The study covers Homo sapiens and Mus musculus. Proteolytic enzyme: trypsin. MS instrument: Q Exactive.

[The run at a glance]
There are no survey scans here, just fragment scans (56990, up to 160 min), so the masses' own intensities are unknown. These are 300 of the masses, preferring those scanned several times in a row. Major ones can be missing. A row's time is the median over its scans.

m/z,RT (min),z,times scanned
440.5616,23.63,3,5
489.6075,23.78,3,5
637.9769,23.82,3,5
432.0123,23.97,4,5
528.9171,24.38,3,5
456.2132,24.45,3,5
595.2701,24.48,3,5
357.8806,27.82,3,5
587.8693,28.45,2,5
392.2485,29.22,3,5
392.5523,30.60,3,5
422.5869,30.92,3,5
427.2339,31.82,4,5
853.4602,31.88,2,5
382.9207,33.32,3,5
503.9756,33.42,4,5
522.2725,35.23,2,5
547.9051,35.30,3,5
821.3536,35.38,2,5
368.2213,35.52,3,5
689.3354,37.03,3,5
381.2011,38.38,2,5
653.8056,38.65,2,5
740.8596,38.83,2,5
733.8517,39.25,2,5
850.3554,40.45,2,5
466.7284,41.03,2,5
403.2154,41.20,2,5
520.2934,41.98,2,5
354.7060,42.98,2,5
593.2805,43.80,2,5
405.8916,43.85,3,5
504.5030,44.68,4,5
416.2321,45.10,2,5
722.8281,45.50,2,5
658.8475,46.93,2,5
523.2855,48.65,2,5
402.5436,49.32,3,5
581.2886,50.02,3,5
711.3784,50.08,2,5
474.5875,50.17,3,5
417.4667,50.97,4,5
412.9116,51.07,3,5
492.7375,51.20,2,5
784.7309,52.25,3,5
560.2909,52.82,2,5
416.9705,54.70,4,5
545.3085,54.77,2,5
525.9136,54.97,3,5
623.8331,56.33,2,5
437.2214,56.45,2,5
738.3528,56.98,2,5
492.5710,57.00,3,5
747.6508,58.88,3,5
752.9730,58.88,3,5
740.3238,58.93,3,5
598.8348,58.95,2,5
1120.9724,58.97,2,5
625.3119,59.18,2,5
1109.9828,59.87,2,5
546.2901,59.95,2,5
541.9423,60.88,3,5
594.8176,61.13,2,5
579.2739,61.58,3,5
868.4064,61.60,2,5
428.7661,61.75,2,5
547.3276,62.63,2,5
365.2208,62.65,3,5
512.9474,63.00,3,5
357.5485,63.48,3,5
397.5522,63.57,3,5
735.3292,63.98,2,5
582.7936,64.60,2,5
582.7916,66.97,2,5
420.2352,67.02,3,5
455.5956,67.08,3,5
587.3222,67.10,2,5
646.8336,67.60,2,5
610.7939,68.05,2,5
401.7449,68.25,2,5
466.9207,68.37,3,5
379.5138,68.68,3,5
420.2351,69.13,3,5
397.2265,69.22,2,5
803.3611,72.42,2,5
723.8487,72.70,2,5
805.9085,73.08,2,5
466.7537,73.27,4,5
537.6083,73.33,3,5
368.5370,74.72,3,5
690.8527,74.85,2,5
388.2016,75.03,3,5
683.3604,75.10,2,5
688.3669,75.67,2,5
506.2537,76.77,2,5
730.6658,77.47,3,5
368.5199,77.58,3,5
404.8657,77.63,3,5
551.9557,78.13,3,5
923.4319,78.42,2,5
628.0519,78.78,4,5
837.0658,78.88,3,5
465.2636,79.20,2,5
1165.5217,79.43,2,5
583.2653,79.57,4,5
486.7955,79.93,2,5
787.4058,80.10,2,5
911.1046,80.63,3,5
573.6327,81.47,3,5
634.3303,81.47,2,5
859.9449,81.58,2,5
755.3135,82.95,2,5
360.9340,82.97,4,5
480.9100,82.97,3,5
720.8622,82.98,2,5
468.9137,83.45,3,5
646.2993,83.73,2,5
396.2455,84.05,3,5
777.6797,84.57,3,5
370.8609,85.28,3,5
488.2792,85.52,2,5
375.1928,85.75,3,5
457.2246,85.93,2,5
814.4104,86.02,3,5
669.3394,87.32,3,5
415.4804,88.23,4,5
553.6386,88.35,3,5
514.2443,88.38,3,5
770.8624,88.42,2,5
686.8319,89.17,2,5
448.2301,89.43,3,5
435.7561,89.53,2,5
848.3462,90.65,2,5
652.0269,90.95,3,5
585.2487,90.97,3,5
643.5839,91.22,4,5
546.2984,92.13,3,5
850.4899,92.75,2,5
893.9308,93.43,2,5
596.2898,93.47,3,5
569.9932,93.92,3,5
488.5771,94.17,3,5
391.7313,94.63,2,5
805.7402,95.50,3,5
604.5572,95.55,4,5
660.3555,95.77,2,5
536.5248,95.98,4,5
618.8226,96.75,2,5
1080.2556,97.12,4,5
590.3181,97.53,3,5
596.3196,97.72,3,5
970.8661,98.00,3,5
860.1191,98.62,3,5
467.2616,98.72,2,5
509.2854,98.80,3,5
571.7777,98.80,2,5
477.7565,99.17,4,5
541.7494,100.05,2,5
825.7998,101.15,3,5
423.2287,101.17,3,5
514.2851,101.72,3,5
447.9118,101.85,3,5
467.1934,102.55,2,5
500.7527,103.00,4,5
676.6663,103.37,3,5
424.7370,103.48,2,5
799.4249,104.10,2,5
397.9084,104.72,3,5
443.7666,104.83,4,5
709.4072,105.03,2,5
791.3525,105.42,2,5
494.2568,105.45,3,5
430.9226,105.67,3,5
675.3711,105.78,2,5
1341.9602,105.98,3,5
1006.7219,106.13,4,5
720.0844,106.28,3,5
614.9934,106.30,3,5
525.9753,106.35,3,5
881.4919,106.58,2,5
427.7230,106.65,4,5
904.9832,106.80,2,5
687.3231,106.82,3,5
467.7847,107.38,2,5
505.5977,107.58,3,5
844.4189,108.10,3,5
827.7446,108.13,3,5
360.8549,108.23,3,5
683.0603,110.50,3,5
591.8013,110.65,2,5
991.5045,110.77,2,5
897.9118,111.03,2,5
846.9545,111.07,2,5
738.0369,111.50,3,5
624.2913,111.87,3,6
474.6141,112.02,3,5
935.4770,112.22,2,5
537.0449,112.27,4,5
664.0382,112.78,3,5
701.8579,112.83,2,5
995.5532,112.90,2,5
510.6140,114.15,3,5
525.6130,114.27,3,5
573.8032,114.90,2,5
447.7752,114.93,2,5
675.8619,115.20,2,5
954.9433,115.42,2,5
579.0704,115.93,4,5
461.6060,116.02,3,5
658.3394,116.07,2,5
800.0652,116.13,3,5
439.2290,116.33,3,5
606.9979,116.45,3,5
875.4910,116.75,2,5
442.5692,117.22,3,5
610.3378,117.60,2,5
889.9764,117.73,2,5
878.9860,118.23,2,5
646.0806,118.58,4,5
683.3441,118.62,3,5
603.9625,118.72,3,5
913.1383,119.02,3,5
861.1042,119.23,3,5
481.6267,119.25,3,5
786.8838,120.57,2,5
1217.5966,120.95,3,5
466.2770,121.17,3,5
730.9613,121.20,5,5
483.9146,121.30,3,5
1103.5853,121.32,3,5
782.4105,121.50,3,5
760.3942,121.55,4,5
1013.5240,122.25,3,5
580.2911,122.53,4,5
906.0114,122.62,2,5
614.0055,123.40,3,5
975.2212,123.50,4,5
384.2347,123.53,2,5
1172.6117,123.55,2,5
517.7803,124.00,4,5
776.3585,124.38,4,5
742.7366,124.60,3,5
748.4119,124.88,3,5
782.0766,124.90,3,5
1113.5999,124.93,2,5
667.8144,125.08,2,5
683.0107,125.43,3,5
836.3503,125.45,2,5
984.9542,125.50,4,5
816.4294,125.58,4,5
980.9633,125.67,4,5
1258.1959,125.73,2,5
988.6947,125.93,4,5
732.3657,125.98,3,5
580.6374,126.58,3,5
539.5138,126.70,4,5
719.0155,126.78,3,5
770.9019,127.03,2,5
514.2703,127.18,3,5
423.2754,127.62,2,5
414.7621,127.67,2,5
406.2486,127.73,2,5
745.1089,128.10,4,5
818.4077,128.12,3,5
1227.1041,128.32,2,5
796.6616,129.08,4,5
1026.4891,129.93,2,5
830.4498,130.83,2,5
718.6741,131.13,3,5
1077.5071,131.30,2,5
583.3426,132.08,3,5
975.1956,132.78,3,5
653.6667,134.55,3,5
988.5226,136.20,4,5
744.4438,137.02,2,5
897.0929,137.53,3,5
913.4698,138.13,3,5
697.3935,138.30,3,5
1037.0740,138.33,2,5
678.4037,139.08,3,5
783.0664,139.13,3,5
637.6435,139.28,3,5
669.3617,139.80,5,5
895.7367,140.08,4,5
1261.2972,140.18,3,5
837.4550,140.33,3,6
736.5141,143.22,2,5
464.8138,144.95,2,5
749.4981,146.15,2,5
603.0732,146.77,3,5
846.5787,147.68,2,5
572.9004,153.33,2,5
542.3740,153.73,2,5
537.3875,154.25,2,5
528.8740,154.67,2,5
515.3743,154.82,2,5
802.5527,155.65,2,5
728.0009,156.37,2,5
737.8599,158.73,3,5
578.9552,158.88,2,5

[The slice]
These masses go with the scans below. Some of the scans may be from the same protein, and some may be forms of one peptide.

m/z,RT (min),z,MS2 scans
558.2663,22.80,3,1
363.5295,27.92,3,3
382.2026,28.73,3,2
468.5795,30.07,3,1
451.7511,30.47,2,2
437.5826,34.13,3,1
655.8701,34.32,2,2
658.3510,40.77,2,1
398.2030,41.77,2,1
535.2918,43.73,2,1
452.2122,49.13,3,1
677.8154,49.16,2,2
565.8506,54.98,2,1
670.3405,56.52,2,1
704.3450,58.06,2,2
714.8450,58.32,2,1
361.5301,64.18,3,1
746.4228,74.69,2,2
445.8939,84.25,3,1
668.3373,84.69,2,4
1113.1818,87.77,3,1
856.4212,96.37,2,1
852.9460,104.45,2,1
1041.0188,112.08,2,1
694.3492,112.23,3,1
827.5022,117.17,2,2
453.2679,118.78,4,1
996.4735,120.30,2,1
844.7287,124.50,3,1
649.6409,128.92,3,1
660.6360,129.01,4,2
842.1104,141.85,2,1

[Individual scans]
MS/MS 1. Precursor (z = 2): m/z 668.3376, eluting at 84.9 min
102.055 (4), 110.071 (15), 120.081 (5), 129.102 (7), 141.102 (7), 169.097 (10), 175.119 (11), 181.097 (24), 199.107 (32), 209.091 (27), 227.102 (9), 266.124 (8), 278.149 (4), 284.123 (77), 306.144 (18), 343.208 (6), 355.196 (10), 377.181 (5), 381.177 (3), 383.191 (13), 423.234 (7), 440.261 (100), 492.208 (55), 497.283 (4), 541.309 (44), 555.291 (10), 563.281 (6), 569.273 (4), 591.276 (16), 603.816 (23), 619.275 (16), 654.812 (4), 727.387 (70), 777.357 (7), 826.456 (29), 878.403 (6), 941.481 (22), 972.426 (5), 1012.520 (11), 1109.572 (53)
Candidate: EPPADVWTPPAR
Confidence in the match: 99%
Identified fragments:
a1	102.055
PA-CO internal	141.102
PA internal	169.097
y1	175.119
a2	199.107
b2-H2O	209.091
b2	227.102
PAD internal	284.123
b3-H2O	306.144
y3	343.208
y6-H2O++	355.196
b4-H2O	377.181
PPAD internal	381.177
PADV internal	383.191
y4-NH3	423.234
y4	440.261
b5-H2O	492.208
y5	541.309
y10++	555.291
PADVW internal	569.273
b6-H2O	591.276
y11++	603.816
y6	727.387
b7-H2O	777.357
y7	826.456
b8-H2O	878.403
y8	941.481
y9	1012.520
y10	1109.572

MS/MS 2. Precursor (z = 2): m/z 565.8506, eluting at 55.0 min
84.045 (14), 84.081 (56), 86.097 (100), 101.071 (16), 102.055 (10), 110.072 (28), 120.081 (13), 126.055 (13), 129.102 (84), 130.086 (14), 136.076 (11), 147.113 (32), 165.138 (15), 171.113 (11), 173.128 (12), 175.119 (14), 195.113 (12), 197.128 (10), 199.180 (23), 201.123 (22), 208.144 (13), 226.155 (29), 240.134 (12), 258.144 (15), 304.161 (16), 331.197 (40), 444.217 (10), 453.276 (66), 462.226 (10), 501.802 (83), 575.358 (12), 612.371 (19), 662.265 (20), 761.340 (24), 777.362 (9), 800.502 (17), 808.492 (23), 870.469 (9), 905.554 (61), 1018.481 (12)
Candidate: KPPPVPALPSK
Confidence in the match: 99%
Identified fragments:
immonium K-NH3	84.081
immonium L/I	86.097
y1-H2O	129.102
y1-NH3	130.086
y1	147.113
PP internal	195.113
PV internal	197.128
b2-H2O	208.144
b2	226.155
y3	331.197
y9++	453.276
y10++	501.802
PPVPAL internal	575.358
y6	612.371
b8	800.502
y8	808.492

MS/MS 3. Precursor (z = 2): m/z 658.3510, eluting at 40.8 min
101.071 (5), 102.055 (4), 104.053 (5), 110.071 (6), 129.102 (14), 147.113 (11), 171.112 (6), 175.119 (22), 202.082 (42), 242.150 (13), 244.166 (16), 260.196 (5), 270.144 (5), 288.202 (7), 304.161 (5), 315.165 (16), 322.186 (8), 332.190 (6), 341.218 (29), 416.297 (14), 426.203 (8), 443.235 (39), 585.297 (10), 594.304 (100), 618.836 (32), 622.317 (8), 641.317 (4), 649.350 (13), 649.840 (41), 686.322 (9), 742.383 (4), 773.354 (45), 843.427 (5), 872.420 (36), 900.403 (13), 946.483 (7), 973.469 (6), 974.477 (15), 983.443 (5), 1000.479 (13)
Candidate: TVTWPEEGKLR
Confidence in the match: 50%
Identified fragments:
immonium E	102.055
y1	175.119
y2	288.202
y3	416.297
b5	585.297
precursor-H2O++	649.350
precursor-NH3++	649.840
b8	900.403

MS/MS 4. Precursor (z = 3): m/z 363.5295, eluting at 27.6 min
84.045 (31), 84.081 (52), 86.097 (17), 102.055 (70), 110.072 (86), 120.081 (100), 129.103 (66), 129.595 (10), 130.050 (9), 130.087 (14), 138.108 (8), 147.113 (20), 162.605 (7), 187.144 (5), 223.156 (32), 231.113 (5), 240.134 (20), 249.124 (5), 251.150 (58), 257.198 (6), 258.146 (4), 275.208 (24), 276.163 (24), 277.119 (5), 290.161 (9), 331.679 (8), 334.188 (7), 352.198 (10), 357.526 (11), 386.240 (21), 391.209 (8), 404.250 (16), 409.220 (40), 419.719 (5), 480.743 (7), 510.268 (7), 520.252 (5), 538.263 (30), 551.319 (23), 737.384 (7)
Candidate: HLTGEFEKK
Confidence in the match: 99%
Identified fragments:
immonium E-H2O	84.045
immonium K-NH3	84.081
immonium L/I	86.097
immonium E	102.055
immonium H	110.072
immonium F	120.081
y1-H2O	129.103
y2-NH3++	129.595
y1-NH3	130.087
y2++	138.108
y1	147.113
a2	223.156
EK-H2O internal	240.134
EF-CO internal	249.124
b2	251.150
y2-H2O	257.198
EK internal	258.146
y2	275.208
y4++	276.163
EF internal	277.119
y5-H2O++	331.679
b3-H2O	334.188
b3	352.198
precursor-H2O+++	357.526
y3-H2O	386.240
b4-H2O	391.209
y3	404.250
b4	409.220
y7++	419.719
a5	510.268
b5-H2O	520.252
b5	538.263
y4	551.319
y6	737.384

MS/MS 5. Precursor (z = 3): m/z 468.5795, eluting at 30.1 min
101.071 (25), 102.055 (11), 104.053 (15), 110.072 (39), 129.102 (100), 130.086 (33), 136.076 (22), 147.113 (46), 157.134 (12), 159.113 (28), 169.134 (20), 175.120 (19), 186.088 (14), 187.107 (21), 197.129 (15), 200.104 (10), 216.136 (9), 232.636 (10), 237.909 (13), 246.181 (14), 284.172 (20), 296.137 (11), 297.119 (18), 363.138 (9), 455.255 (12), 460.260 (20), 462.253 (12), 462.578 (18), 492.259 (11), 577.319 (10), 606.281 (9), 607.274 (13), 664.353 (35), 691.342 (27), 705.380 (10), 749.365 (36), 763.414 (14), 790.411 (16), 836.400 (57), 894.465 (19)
Candidate: QGQPVMVSGVHHK
Confidence in the match: 98%
Identified fragments:
a1	101.071
immonium M	104.053
immonium H	110.072
y1-H2O	129.102
y1-NH3	130.086
y1	147.113
b2	186.088
y2	284.172
b3-H2O	296.137
b3-NH3	297.119
precursor-H2O+++	462.578
b5-H2O	492.259
y5	577.319
y6	664.353
y7	763.414
y8	894.465

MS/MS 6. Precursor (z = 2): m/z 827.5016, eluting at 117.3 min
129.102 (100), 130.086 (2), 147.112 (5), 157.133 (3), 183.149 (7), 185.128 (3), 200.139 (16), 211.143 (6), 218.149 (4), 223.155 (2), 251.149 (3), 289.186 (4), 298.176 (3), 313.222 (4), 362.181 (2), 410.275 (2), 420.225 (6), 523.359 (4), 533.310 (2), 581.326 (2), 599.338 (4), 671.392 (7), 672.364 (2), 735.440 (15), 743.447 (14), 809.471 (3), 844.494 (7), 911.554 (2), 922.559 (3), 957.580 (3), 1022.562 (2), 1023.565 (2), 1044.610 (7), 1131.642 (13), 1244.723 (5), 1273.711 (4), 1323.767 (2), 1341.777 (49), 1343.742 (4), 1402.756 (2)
Candidate: LAKPLSSLTPLIMAAK
Confidence in the match: 99%
Identified fragments:
y1-H2O	129.102
y1-NH3	130.086
y1	147.112
a2	157.133
PL-CO internal	183.149
b2	185.128
y2-H2O	200.139
PL internal	211.143
y2	218.149
y3	289.186
PLS internal	298.176
b3	313.222
b4	410.275
y4	420.225
b5	523.359
y5	533.310
PLSSLT internal	599.338
y13++	671.392
y14++	735.440
y7	743.447
y8	844.494
b9	911.554
y9	957.580
y10	1044.610
y11	1131.642
y12	1244.723
y13-H2O	1323.767
y13	1341.777

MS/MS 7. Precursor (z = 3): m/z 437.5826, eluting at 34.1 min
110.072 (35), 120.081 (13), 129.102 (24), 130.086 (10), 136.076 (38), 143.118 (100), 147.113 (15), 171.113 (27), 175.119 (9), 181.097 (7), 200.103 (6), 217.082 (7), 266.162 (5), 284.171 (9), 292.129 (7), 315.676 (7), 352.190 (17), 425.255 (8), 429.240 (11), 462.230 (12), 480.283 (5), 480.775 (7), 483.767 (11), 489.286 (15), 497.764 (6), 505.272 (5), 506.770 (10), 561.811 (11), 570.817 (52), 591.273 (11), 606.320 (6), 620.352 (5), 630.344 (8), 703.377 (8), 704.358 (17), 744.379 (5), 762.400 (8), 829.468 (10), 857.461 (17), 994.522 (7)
Candidate: AVYQARPQLHK
Confidence in the match: 99%
Identified fragments:
immonium H	110.072
y1-H2O	129.102
y1-NH3	130.086
immonium Y	136.076
a2	143.118
y1	147.113
b2	171.113
QA internal	200.103
y2-H2O	266.162
y2	284.171
YQ internal	292.129
y7++	425.255
b4	462.230
y8-NH3++	480.775
y8++	489.286
y9++	570.817
y10++	620.352

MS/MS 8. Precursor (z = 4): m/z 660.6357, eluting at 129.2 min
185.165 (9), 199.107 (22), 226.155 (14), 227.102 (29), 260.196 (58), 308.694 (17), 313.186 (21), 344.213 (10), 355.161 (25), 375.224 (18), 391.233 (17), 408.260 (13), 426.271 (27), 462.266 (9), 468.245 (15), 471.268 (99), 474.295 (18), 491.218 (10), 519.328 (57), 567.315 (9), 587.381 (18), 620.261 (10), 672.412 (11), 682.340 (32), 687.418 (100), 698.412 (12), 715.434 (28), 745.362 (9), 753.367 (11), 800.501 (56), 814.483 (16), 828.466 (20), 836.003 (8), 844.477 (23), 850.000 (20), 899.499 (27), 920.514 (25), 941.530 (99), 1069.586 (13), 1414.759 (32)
Candidate: KPPPVPALPSKLPTFGAPEQLVDLK
Confidence in the match: 99%
Identified fragments:
PT internal	199.107
b2	226.155
PE internal	227.102
y2	260.196
b6++	308.694
PSK internal	313.186
b7++	344.213
PEQ internal	355.161
y3	375.224
PPPV internal	391.233
LPSK internal	426.271
y8-H2O++	462.266
PEQL internal	468.245
y8++	471.268
y4	474.295
b5	519.328
PEQLV internal	567.315
y5	587.381
PEQLVD internal	682.340
b7	687.418
y6-NH3	698.412
y6	715.434
b8	800.501
b16++	814.483
y15++	828.466
y7	844.477
b17++	850.000
y17++	920.514
y8	941.530
y10	1069.586
y13	1414.759

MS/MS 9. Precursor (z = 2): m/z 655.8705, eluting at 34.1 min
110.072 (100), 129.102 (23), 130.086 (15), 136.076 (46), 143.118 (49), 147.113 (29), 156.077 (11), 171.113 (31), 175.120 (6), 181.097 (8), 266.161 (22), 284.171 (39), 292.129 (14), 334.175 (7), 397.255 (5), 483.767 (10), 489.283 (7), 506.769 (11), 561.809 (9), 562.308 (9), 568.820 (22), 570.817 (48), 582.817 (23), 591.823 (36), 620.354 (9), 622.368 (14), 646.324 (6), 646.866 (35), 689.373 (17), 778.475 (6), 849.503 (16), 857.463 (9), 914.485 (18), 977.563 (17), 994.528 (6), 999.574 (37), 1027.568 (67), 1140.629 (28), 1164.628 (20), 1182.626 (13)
Same neutral mass as scan 7, in a different charge state and at about the same time. The peaks in common include that scan's b2, y1, y2, y8++, y9++ and y10++.
Candidate: AVYQARPQLHK
Confidence in the match: 99%
Identified fragments:
immonium H	110.072
y1-H2O	129.102
y1-NH3	130.086
immonium Y	136.076
a2	143.118
y1	147.113
b2	171.113
y2-H2O	266.161
y2	284.171
YQ internal	292.129
b3	334.175
y3	397.255
y8++	489.283
y9-NH3++	562.308
y9++	570.817
b10++	582.817
y10++	620.354
y5	622.368
precursor-H2O++	646.866
b6	689.373
y6	778.475
y7	849.503
b8	914.485
y8	977.563
a9	999.574
b9	1027.568
y9	1140.629
b10	1164.628

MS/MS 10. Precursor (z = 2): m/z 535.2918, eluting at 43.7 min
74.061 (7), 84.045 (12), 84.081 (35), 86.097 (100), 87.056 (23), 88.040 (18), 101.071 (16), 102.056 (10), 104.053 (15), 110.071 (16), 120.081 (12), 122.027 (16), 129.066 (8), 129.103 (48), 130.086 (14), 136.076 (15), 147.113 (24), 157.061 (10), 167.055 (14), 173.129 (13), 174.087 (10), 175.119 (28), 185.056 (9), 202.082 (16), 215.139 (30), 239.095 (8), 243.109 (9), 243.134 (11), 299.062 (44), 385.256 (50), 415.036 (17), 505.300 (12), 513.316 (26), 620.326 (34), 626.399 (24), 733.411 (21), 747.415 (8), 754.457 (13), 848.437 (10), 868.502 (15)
Candidate: NSNQLQPIR
Confidence in the match: 99%
Identified fragments:
immonium Q-NH3	84.045
immonium L/I	86.097
a1	87.056
immonium Q	101.071
a2	174.087
y1	175.119
b2-NH3	185.056
b2	202.082
y3	385.256
y4	513.316
y5	626.399
y6	754.457
y7	868.502

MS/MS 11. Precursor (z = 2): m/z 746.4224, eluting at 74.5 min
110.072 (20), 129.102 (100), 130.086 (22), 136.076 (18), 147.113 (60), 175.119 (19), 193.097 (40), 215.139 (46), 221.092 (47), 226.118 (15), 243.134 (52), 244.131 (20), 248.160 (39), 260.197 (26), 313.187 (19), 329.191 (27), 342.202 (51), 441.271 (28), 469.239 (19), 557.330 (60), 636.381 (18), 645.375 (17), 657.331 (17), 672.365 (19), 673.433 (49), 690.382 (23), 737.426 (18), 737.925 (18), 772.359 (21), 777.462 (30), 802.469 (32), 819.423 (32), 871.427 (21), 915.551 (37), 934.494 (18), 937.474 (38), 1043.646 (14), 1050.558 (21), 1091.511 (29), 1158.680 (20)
Candidate: GYLDKLEPSKITK
Confidence in the match: 99%
Identified fragments:
y1-H2O	129.102
y1-NH3	130.086
immonium Y	136.076
y1	147.113
a2	193.097
IT internal	215.139
b2	221.092
LE internal	243.134
DK internal	244.131
y2	248.160
PSK internal	313.187
y11++	636.381
b6-H2O	672.365
b6	690.382
precursor-H2O++	737.426
precursor-H2O++ isotope	737.925
y7	802.469
b7	819.423
y8	915.551
y9	1043.646
y10	1158.680

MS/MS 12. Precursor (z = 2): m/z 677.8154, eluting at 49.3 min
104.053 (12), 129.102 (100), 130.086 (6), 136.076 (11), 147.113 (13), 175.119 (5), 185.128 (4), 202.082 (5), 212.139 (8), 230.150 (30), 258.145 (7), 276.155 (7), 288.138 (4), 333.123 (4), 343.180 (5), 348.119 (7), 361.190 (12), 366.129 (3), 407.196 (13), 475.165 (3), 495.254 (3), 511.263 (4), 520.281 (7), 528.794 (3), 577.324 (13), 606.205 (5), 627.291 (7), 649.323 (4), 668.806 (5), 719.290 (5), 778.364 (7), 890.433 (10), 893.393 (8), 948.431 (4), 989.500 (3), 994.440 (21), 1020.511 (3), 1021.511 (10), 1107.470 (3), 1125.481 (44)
Candidate: TKMTDEEIMEK
Confidence in the match: 99%
Identified fragments:
immonium M	104.053
y1-H2O	129.102
y1-NH3	130.086
y1	147.113
b2-H2O	212.139
b2	230.150
y2-H2O	258.145
y2	276.155
b3-H2O	343.180
b3	361.190
y3	407.196
TDEE internal	475.165
y4	520.281
y10++	627.291
y5	649.323
precursor-H2O++	668.806
y6	778.364
y7	893.393
b8	948.431
y8	994.440
y9-H2O	1107.470
y9	1125.481

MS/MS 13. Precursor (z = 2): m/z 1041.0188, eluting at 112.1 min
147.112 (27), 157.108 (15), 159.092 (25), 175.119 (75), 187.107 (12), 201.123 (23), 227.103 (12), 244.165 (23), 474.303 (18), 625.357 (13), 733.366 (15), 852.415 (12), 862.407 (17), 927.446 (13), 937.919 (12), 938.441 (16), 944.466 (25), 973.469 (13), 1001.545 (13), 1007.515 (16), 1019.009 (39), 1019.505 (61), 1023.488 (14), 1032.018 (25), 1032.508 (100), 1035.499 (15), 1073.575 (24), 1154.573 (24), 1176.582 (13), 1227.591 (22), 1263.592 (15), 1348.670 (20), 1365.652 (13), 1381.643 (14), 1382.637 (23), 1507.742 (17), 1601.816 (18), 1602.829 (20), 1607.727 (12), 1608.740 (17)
Candidate: RSTMVGTPYWMAPEVVTR
Confidence in the match: 60%
Identified fragments:
y1-H2O	157.108
immonium W	159.092
y1	175.119
y4	474.303
b7	733.366
precursor-H2O++	1032.018
precursor-NH3++	1032.508
y11	1348.670
b12	1381.643
b12 isotope	1382.637
b14	1607.727
b14 isotope	1608.740

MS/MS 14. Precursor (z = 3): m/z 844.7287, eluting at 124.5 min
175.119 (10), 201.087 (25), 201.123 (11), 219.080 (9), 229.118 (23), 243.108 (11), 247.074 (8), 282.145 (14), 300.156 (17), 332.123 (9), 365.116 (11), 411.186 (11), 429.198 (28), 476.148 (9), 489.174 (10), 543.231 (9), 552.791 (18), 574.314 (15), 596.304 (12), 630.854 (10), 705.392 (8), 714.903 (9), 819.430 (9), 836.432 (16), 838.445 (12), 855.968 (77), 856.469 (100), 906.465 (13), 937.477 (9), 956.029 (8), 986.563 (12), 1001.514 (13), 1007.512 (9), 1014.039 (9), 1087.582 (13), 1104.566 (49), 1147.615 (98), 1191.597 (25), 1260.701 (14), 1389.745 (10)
Candidate: DMNQPSSSFFSISPTSNSSATIAR
Confidence in the match: 90%
Identified fragments:
y1	175.119
a2	219.080
b2	247.074
b4	489.174
y11++	552.791
y12++	596.304
y7	705.392
y8	819.430
y9	906.465
y10	1007.512
y11	1104.566
y12	1191.597

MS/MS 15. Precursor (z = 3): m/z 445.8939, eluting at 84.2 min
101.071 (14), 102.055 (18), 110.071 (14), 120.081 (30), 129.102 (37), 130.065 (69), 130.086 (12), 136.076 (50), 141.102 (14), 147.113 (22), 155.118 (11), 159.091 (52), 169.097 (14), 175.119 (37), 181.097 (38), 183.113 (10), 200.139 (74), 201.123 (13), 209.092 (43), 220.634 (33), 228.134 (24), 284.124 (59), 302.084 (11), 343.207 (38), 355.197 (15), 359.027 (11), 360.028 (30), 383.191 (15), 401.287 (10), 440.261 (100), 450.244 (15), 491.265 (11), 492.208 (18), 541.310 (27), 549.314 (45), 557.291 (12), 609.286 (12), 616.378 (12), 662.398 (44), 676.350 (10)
Same neutral mass as scan 1, in a different charge state. The peaks in common include that scan's y1, y3, y4 and y5.
Candidate: EPPADVWTPPAR
Confidence in the match: 90%
Identified fragments:
a1	102.055
immonium W	159.091
y1	175.119
b2-H2O	209.092
y4++	220.634
PAD internal	284.124
y3	343.207
PADV internal	383.191
y4	440.261
b5-H2O	492.208
y5	541.310
b6	609.286

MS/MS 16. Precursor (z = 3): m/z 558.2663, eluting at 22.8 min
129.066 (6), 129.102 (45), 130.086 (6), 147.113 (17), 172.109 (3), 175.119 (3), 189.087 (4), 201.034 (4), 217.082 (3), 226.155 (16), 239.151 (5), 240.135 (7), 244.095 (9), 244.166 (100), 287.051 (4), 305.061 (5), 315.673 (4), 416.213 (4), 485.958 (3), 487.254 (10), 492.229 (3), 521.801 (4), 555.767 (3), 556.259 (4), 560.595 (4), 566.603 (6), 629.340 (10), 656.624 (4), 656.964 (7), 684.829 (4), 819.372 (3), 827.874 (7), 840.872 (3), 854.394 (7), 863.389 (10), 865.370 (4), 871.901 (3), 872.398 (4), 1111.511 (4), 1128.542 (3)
Candidate: no peptide assigned

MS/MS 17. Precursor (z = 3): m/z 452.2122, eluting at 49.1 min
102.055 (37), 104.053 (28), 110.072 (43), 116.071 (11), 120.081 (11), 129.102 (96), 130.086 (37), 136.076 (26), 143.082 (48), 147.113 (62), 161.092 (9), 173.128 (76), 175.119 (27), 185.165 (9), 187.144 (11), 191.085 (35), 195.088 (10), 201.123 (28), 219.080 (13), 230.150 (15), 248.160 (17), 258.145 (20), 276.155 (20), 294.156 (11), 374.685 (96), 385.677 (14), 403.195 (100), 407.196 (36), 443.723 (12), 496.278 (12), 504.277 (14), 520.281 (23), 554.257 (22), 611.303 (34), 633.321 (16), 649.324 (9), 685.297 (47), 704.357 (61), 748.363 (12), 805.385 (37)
The same neutral mass as scan 12, at another charge and at about the same time. Shared peaks include scan 12's b2, y1, y2, y3, y4 and y5.
Candidate: TKMTDEEIMEK
Confidence in the match: 99%
Identified fragments:
immonium E	102.055
immonium M	104.053
y1-H2O	129.102
y1-NH3	130.086
y1	147.113
b2	230.150
y2-H2O	258.145
y2	276.155
y3	407.196
y4	520.281
y5	649.324

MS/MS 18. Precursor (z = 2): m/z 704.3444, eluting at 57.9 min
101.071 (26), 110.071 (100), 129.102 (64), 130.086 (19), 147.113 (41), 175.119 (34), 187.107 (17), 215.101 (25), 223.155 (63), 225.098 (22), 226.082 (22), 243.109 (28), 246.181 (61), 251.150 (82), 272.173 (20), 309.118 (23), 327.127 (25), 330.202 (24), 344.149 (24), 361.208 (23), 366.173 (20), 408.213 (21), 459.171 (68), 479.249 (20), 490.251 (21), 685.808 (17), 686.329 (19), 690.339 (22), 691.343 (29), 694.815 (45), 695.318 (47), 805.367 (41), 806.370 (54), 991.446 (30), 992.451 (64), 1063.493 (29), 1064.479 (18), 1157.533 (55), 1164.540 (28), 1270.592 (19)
Candidate: HLDEYASIASSSK
Confidence in the match: 99%
Identified fragments:
immonium H	110.071
y1-H2O	129.102
y1-NH3	130.086
y1	147.113
a2	223.155
b2	251.150
b3	366.173
y4	408.213
y5	479.249
y11	1157.533
y12	1270.592

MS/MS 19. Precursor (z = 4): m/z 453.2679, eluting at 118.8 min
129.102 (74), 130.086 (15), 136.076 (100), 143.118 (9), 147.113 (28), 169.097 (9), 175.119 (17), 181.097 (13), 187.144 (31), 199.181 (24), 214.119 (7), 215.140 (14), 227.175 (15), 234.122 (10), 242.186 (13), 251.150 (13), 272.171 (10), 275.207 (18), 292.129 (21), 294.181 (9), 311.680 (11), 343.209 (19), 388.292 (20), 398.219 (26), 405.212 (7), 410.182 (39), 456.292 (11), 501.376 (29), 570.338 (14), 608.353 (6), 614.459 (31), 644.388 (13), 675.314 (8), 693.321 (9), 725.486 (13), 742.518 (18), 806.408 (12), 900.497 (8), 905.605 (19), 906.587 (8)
Candidate: VNSKFDTIYQILLKK
Confidence in the match: 99%
Identified fragments:
y1-H2O	129.102
y1-NH3	130.086
immonium Y	136.076
y1	147.113
b2	214.119
y2	275.207
y3	388.292
IYQ internal	405.212
y4	501.376
y5	614.459
y6-NH3	725.486
y6	742.518

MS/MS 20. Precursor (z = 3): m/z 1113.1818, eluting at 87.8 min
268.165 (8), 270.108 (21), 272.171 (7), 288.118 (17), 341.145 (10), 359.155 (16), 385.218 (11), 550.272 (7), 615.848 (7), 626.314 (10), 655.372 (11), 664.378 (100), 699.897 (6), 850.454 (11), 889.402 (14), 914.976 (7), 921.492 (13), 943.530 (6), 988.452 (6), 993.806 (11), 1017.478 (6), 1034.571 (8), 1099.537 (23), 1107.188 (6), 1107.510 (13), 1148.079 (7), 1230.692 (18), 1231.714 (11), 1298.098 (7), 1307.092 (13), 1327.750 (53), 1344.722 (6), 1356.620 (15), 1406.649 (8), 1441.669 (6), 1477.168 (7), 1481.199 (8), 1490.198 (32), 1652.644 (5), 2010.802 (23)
Candidate: GTEAPAVVTEEEDDDEETAPPVIAPRPDHTK + a sodium ion in place of a proton (+21.982 Da) (site open)
Confidence in the match: 40%
Identified fragments:
PAV internal	268.165
b3-H2O	270.108
b3	288.118
b4-H2O	341.145
b4	359.155
y3	385.218
y11++	615.848
b7	626.314
y12-H2O++	655.372
y12++	664.378
y13++	699.897
y7	850.454
y8	921.492
y28+++	1017.478
y9	1034.571
precursor-H2O+++	1107.188
precursor-NH3+++	1107.510
y11	1230.692
y23++	1307.092
y12	1327.750
y24++	1356.620
y26++	1441.669
b28++	1477.168
y27-H2O++	1481.199
y27++	1490.198
b19	2010.802

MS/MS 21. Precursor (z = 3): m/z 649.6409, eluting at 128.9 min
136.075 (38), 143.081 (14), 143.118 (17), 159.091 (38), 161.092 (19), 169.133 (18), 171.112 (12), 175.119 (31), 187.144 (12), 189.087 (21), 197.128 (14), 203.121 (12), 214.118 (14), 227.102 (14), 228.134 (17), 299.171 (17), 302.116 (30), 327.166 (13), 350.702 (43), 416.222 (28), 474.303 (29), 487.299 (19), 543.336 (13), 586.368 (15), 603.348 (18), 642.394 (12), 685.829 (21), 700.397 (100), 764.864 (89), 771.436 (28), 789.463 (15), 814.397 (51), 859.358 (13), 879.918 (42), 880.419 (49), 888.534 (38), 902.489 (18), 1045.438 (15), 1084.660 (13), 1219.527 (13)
Candidate: no confident match

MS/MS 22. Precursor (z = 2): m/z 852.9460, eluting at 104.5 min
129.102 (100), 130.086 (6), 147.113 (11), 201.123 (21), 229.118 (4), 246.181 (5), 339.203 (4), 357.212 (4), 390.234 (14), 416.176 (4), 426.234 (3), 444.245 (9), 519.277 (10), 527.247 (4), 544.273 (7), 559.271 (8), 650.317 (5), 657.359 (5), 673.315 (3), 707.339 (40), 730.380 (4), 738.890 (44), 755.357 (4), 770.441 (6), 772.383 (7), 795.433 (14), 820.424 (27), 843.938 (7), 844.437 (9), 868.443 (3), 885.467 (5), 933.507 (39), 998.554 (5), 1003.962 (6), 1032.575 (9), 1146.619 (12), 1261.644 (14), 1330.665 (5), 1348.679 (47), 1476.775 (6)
Candidate: DIKSDNVLLGMEGSVK
Confidence in the match: 99%
Identified fragments:
y1-H2O	129.102
y1-NH3	130.086
y1	147.113
a2	201.123
b2	229.118
y2	246.181
b3-H2O	339.203
b3	357.212
y4	390.234
SDNV internal	416.176
b4-H2O	426.234
b4	444.245
y5	519.277
b5	559.271
y6	650.317
b6	673.315
y7	707.339
y14-NH3++	730.380
y14++	738.890
b7-NH3	755.357
b7	772.383
y15++	795.433
y8	820.424
precursor-H2O++	843.938
precursor-NH3++	844.437
b8-NH3	868.443
b8	885.467
y9	933.507
b9	998.554
y10	1032.575
y11	1146.619
y12	1261.644
y13-H2O	1330.665
y13	1348.679
y14	1476.775

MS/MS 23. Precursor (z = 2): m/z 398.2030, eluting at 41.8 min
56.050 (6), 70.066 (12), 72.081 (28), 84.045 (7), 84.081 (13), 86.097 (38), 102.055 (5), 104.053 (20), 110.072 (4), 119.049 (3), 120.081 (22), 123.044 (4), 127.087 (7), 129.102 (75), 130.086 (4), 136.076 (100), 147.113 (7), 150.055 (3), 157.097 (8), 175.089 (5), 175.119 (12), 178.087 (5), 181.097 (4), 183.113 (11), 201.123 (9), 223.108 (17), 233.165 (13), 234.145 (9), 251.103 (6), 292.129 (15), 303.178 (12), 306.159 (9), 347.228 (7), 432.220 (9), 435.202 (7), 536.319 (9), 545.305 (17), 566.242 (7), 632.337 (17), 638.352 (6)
Candidate: YSNGNIK
Confidence in the match: 50%
Identified fragments:
immonium K-NH3	84.081
immonium L/I	86.097
y1-H2O	129.102
y1-NH3	130.086
immonium Y	136.076
y1	147.113
a2	223.108
b2	251.103
y5	545.305
y6	632.337

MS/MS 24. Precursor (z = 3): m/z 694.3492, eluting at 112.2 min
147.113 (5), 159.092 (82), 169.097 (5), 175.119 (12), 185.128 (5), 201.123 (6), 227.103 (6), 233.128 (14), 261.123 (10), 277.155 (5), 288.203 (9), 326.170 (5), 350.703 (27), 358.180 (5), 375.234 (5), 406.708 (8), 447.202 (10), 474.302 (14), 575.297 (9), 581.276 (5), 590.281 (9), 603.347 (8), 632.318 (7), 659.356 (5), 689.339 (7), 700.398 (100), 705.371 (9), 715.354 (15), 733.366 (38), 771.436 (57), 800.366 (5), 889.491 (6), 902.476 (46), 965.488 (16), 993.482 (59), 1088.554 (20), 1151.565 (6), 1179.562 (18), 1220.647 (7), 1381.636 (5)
Candidate: RSTMVGTPYWMAPEVVTR
Confidence in the match: 99%
Identified fragments:
immonium W	159.092
AP internal	169.097
y1	175.119
VT internal	201.123
PE internal	227.103
PY-CO internal	233.128
PY internal	261.123
PEV internal	326.170
y6++	350.703
b7-H2O++	358.180
y3	375.234
b8-H2O++	406.708
PYW internal	447.202
y4	474.302
b5	575.297
b10-H2O++	581.276
b10++	590.281
y5	603.347
b6	632.318
y6	700.398
a7	705.371
b7-H2O	715.354
b7	733.366
y7	771.436
y8	902.476
a9	965.488
b9	993.482
y9	1088.554
a10	1151.565
b10	1179.562
b12	1381.636

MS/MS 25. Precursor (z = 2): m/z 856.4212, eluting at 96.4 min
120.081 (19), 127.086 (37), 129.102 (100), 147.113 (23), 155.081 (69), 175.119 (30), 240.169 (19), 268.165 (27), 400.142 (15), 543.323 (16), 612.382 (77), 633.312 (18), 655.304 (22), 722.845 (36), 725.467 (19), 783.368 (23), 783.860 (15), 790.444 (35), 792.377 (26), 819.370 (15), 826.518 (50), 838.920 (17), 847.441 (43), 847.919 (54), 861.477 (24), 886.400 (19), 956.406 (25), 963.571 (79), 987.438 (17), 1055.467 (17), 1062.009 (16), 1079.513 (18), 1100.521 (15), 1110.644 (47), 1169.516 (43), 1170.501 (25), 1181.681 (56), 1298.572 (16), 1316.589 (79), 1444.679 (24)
Candidate: GPIKFNVWDTAGQEK with a sodium ion in place of a proton (+21.982 Da) (unlocalised)
Confidence in the match: 90%
Identified fragments:
immonium F	120.081
a2	127.086
y1-H2O	129.102
y1	147.113
b2	155.081
a3	240.169
b3	268.165
b5	543.323
y6	633.312
y12++	722.845
b14++	783.368
precursor-NH3++	847.919
y8	956.406
y9	1055.467
b9	1079.513
y10	1169.516
y11-H2O	1298.572
y11	1316.589
y12	1444.679

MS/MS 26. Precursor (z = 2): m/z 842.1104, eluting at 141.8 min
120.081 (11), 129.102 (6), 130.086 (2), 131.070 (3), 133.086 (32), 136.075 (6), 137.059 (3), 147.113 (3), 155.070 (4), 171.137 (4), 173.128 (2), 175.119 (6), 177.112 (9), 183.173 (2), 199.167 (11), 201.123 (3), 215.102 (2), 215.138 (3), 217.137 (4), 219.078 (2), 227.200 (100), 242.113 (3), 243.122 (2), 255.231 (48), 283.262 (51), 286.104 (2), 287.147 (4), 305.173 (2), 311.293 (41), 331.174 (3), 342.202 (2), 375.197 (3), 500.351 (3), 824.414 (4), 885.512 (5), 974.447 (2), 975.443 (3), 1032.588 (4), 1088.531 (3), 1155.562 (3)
Candidate: not identified

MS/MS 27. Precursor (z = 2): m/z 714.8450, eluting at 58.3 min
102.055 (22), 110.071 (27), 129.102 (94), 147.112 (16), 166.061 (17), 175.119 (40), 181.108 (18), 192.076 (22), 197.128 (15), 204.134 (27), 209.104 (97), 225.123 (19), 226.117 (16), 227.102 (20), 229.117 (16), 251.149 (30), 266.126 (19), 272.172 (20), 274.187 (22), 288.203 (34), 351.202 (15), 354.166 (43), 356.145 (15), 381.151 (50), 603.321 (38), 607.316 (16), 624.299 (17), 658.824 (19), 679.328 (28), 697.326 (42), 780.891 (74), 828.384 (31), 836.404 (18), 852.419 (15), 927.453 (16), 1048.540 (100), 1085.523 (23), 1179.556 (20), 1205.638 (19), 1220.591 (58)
Candidate: AHGDPVSESFVQR
Confidence in the match: 99%
Identified fragments:
immonium E	102.055
immonium H	110.071
y1	175.119
a2	181.108
b2	209.104
b3	266.126
b4	381.151
y12++	679.328
y7	852.419
y9	1048.540
y11	1220.591

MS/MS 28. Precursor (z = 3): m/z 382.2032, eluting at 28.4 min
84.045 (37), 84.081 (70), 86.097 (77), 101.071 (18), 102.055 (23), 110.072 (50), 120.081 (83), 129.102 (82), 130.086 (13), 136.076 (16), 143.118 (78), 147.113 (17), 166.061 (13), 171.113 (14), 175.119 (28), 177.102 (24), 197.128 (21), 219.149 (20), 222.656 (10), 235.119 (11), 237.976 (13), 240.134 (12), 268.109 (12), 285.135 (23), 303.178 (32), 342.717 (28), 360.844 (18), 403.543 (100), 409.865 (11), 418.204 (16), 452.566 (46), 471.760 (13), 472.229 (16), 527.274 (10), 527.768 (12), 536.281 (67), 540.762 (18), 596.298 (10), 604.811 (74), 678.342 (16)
Candidate: ELQKEVDQR
Confidence in the match: 90%
Identified fragments:
immonium E-H2O	84.045
immonium K-NH3	84.081
immonium L/I	86.097
immonium Q	101.071
a1	102.055
y1	175.119
y2	303.178
y3	418.204

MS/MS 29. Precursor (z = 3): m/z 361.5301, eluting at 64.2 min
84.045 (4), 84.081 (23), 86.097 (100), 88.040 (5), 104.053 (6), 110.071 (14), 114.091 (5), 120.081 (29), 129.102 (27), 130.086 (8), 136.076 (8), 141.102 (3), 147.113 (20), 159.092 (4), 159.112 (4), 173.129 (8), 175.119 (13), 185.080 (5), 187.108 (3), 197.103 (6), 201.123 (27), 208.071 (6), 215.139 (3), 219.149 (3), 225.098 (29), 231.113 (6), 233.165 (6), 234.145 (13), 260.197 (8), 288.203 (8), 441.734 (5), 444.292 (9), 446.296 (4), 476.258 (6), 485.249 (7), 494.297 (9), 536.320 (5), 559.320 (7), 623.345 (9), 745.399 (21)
Candidate: ISHWDGVIR
Confidence in the match: 99%
Identified fragments:
immonium L/I	86.097
immonium D	88.040
immonium H	110.071
immonium W	159.092
a2	173.129
y1	175.119
SH-CO internal	197.103
b2	201.123
SH internal	225.098
y2	288.203
y7++	441.734
y4	444.292
y8++	485.249
y5	559.320
y6	745.399

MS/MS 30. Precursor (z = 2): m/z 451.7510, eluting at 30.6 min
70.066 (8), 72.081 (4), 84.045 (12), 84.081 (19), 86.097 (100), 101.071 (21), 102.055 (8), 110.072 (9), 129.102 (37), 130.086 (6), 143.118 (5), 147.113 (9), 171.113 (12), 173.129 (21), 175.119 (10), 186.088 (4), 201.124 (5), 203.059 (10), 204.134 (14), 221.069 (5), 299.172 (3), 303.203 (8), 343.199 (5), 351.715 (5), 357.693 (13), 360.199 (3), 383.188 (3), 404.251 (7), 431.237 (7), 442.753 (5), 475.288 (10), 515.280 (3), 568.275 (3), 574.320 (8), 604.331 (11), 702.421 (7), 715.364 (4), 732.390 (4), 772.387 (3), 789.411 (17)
Candidate: LGQEATVGK
Confidence in the match: 99%
Identified fragments:
immonium V	72.081
immonium E-H2O	84.045
immonium K-NH3	84.081
immonium L/I	86.097
immonium Q	101.071
immonium E	102.055
y1-H2O	129.102
y1-NH3	130.086
a2	143.118
y1	147.113
b2	171.113
TV-CO internal	173.129
GQ internal	186.088
TV internal	201.124
y2	204.134
b3	299.172
y3	303.203
y7-H2O++	357.693
y4	404.251
y5	475.288
y6	604.331
y7-NH3	715.364
y7	732.390
y8-NH3	772.387
y8	789.411

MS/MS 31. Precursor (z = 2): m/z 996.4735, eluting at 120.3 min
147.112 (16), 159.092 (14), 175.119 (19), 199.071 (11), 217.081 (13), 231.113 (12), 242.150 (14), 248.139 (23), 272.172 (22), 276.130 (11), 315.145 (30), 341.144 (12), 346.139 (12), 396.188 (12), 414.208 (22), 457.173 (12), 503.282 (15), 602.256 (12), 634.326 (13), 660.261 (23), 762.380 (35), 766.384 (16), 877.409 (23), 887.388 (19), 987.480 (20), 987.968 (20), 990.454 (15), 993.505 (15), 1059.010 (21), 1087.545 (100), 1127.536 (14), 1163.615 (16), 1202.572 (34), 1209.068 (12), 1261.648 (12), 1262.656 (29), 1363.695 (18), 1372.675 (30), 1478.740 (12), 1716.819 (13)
Candidate: QFSEQGLDPIDGAMNIEK
Confidence in the match: 99%
Identified fragments:
y1	147.112
SE-H2O internal	199.071
SE internal	217.081
a2	248.139
b3-NH3	346.139
y4	503.282
b5-H2O	602.256
y5	634.326
b6-NH3	660.261
y7	762.380
y8	877.409
b8-H2O	887.388
precursor-NH3++	987.968
y10	1087.545
y11	1202.572
y13	1372.675

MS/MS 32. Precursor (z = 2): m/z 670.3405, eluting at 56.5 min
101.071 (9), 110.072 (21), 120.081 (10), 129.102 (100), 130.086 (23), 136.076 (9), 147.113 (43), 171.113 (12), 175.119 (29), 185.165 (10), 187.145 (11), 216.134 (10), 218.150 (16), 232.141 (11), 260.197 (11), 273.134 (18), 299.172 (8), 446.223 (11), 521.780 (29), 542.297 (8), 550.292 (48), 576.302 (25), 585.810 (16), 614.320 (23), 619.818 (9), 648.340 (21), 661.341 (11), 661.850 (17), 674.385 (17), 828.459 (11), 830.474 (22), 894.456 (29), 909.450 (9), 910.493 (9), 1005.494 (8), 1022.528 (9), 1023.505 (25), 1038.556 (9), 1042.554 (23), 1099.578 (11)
Candidate: TSKEGVDESFIK
Confidence in the match: 99%
Identified fragments:
immonium F	120.081
y1-H2O	129.102
y1-NH3	130.086
y1	147.113
y2	260.197
b3-H2O	299.172
b4	446.223
y10++	576.302
y11++	619.818
precursor-H2O++	661.341
y8	894.456
y9-H2O	1005.494
y9	1023.505

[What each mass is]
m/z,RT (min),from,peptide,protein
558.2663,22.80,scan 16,not assigned,-
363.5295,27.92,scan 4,HLTGEFEKK,RAN
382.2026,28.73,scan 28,ELQKEVDQR,TRIP10
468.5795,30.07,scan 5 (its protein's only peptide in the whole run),QGQPVMVSGVHHK,KDM3A (rests on one peptide)
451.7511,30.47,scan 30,LGQEATVGK,ACLY
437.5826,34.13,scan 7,AVYQARPQLHK,TRIM25
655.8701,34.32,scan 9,AVYQARPQLHK,TRIM25
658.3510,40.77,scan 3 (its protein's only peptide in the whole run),TVTWPEEGKLR (uncertain),"Ppp1r10, if the peptide is right (rests on one peptide)"
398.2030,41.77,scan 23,YSNGNIK (uncertain),"NR3C1, if the peptide is right"
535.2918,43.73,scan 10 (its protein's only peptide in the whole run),NSNQLQPIR,GEN1 (rests on one peptide)
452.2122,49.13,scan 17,TKMTDEEIMEK,PAK2
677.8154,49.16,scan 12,TKMTDEEIMEK,PAK2
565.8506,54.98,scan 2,KPPPVPALPSK,TRIM25
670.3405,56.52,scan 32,TSKEGVDESFIK,HEATR1
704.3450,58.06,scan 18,HLDEYASIASSSK,LPCAT2
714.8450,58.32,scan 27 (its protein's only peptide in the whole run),AHGDPVSESFVQR,EGFL7 (rests on one peptide)
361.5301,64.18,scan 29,ISHWDGVIR,TBCD
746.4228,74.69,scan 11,GYLDKLEPSKITK,ATP5F1A
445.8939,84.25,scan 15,EPPADVWTPPAR,TRIM25
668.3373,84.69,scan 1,EPPADVWTPPAR,TRIM25
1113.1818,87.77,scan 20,"GTEAPAVVTEEEDDDEETAPPVIAPRPDHTK plus a sodium ion in place of a proton (+21.982 Da), site not determined (only a guess)","PAK2, if the peptide is right"
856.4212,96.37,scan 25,"GPIKFNVWDTAGQEK, carrying a sodium ion in place of a proton (+21.982 Da) at an undetermined site",RAN (or a close relative)
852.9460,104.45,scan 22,DIKSDNVLLGMEGSVK,PAK2
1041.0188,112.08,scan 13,RSTMVGTPYWMAPEVVTR (uncertain),"PAK2 (or a close relative), if the peptide is right"
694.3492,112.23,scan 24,RSTMVGTPYWMAPEVVTR,PAK2 (or a close relative)
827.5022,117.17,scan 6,LAKPLSSLTPLIMAAK,PAK2
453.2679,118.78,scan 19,VNSKFDTIYQILLKK,TRIM25
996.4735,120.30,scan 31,QFSEQGLDPIDGAMNIEK,STAU2
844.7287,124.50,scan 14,DMNQPSSSFFSISPTSNSSATIAR,STAU2
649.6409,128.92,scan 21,not assigned,-
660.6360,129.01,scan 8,KPPPVPALPSKLPTFGAPEQLVDLK,TRIM25
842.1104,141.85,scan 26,not assigned,-

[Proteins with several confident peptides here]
- Scans 1, 2, 7, 8, 9, 15 and 19: 5 peptides of E3 ubiquitin/ISG15 ligase TRIM25 (TRIM25, Q14258). These scans cover residues 55-65, 84-95, 270-284 and 392-416 of its 630 residues.
- Scans 4 and 25: 2 peptides of GTP-binding nuclear protein Ran (RAN, P62826). These scans cover residues 30-38 and 57-71 of its 216 residues. 1 of the peptides could also come from a close relative.
- Scans 6, 12, 17, 22 and 24: 4 peptides of Serine/threonine-protein kinase PAK 2 (PAK2, Q13177). These scans cover residues 225-235, 368-383, 400-417 and 502-517 of its 524 residues. 1 of the peptides could also come from a close relative. Scans 13 and 20 may belong here too.
- Scans 14 and 31: 2 peptides of Double-stranded RNA-binding protein Staufen homolog 2 (STAU2, Q9NUL3). These scans cover residues 443-466 and 518-535 of its 570 residues.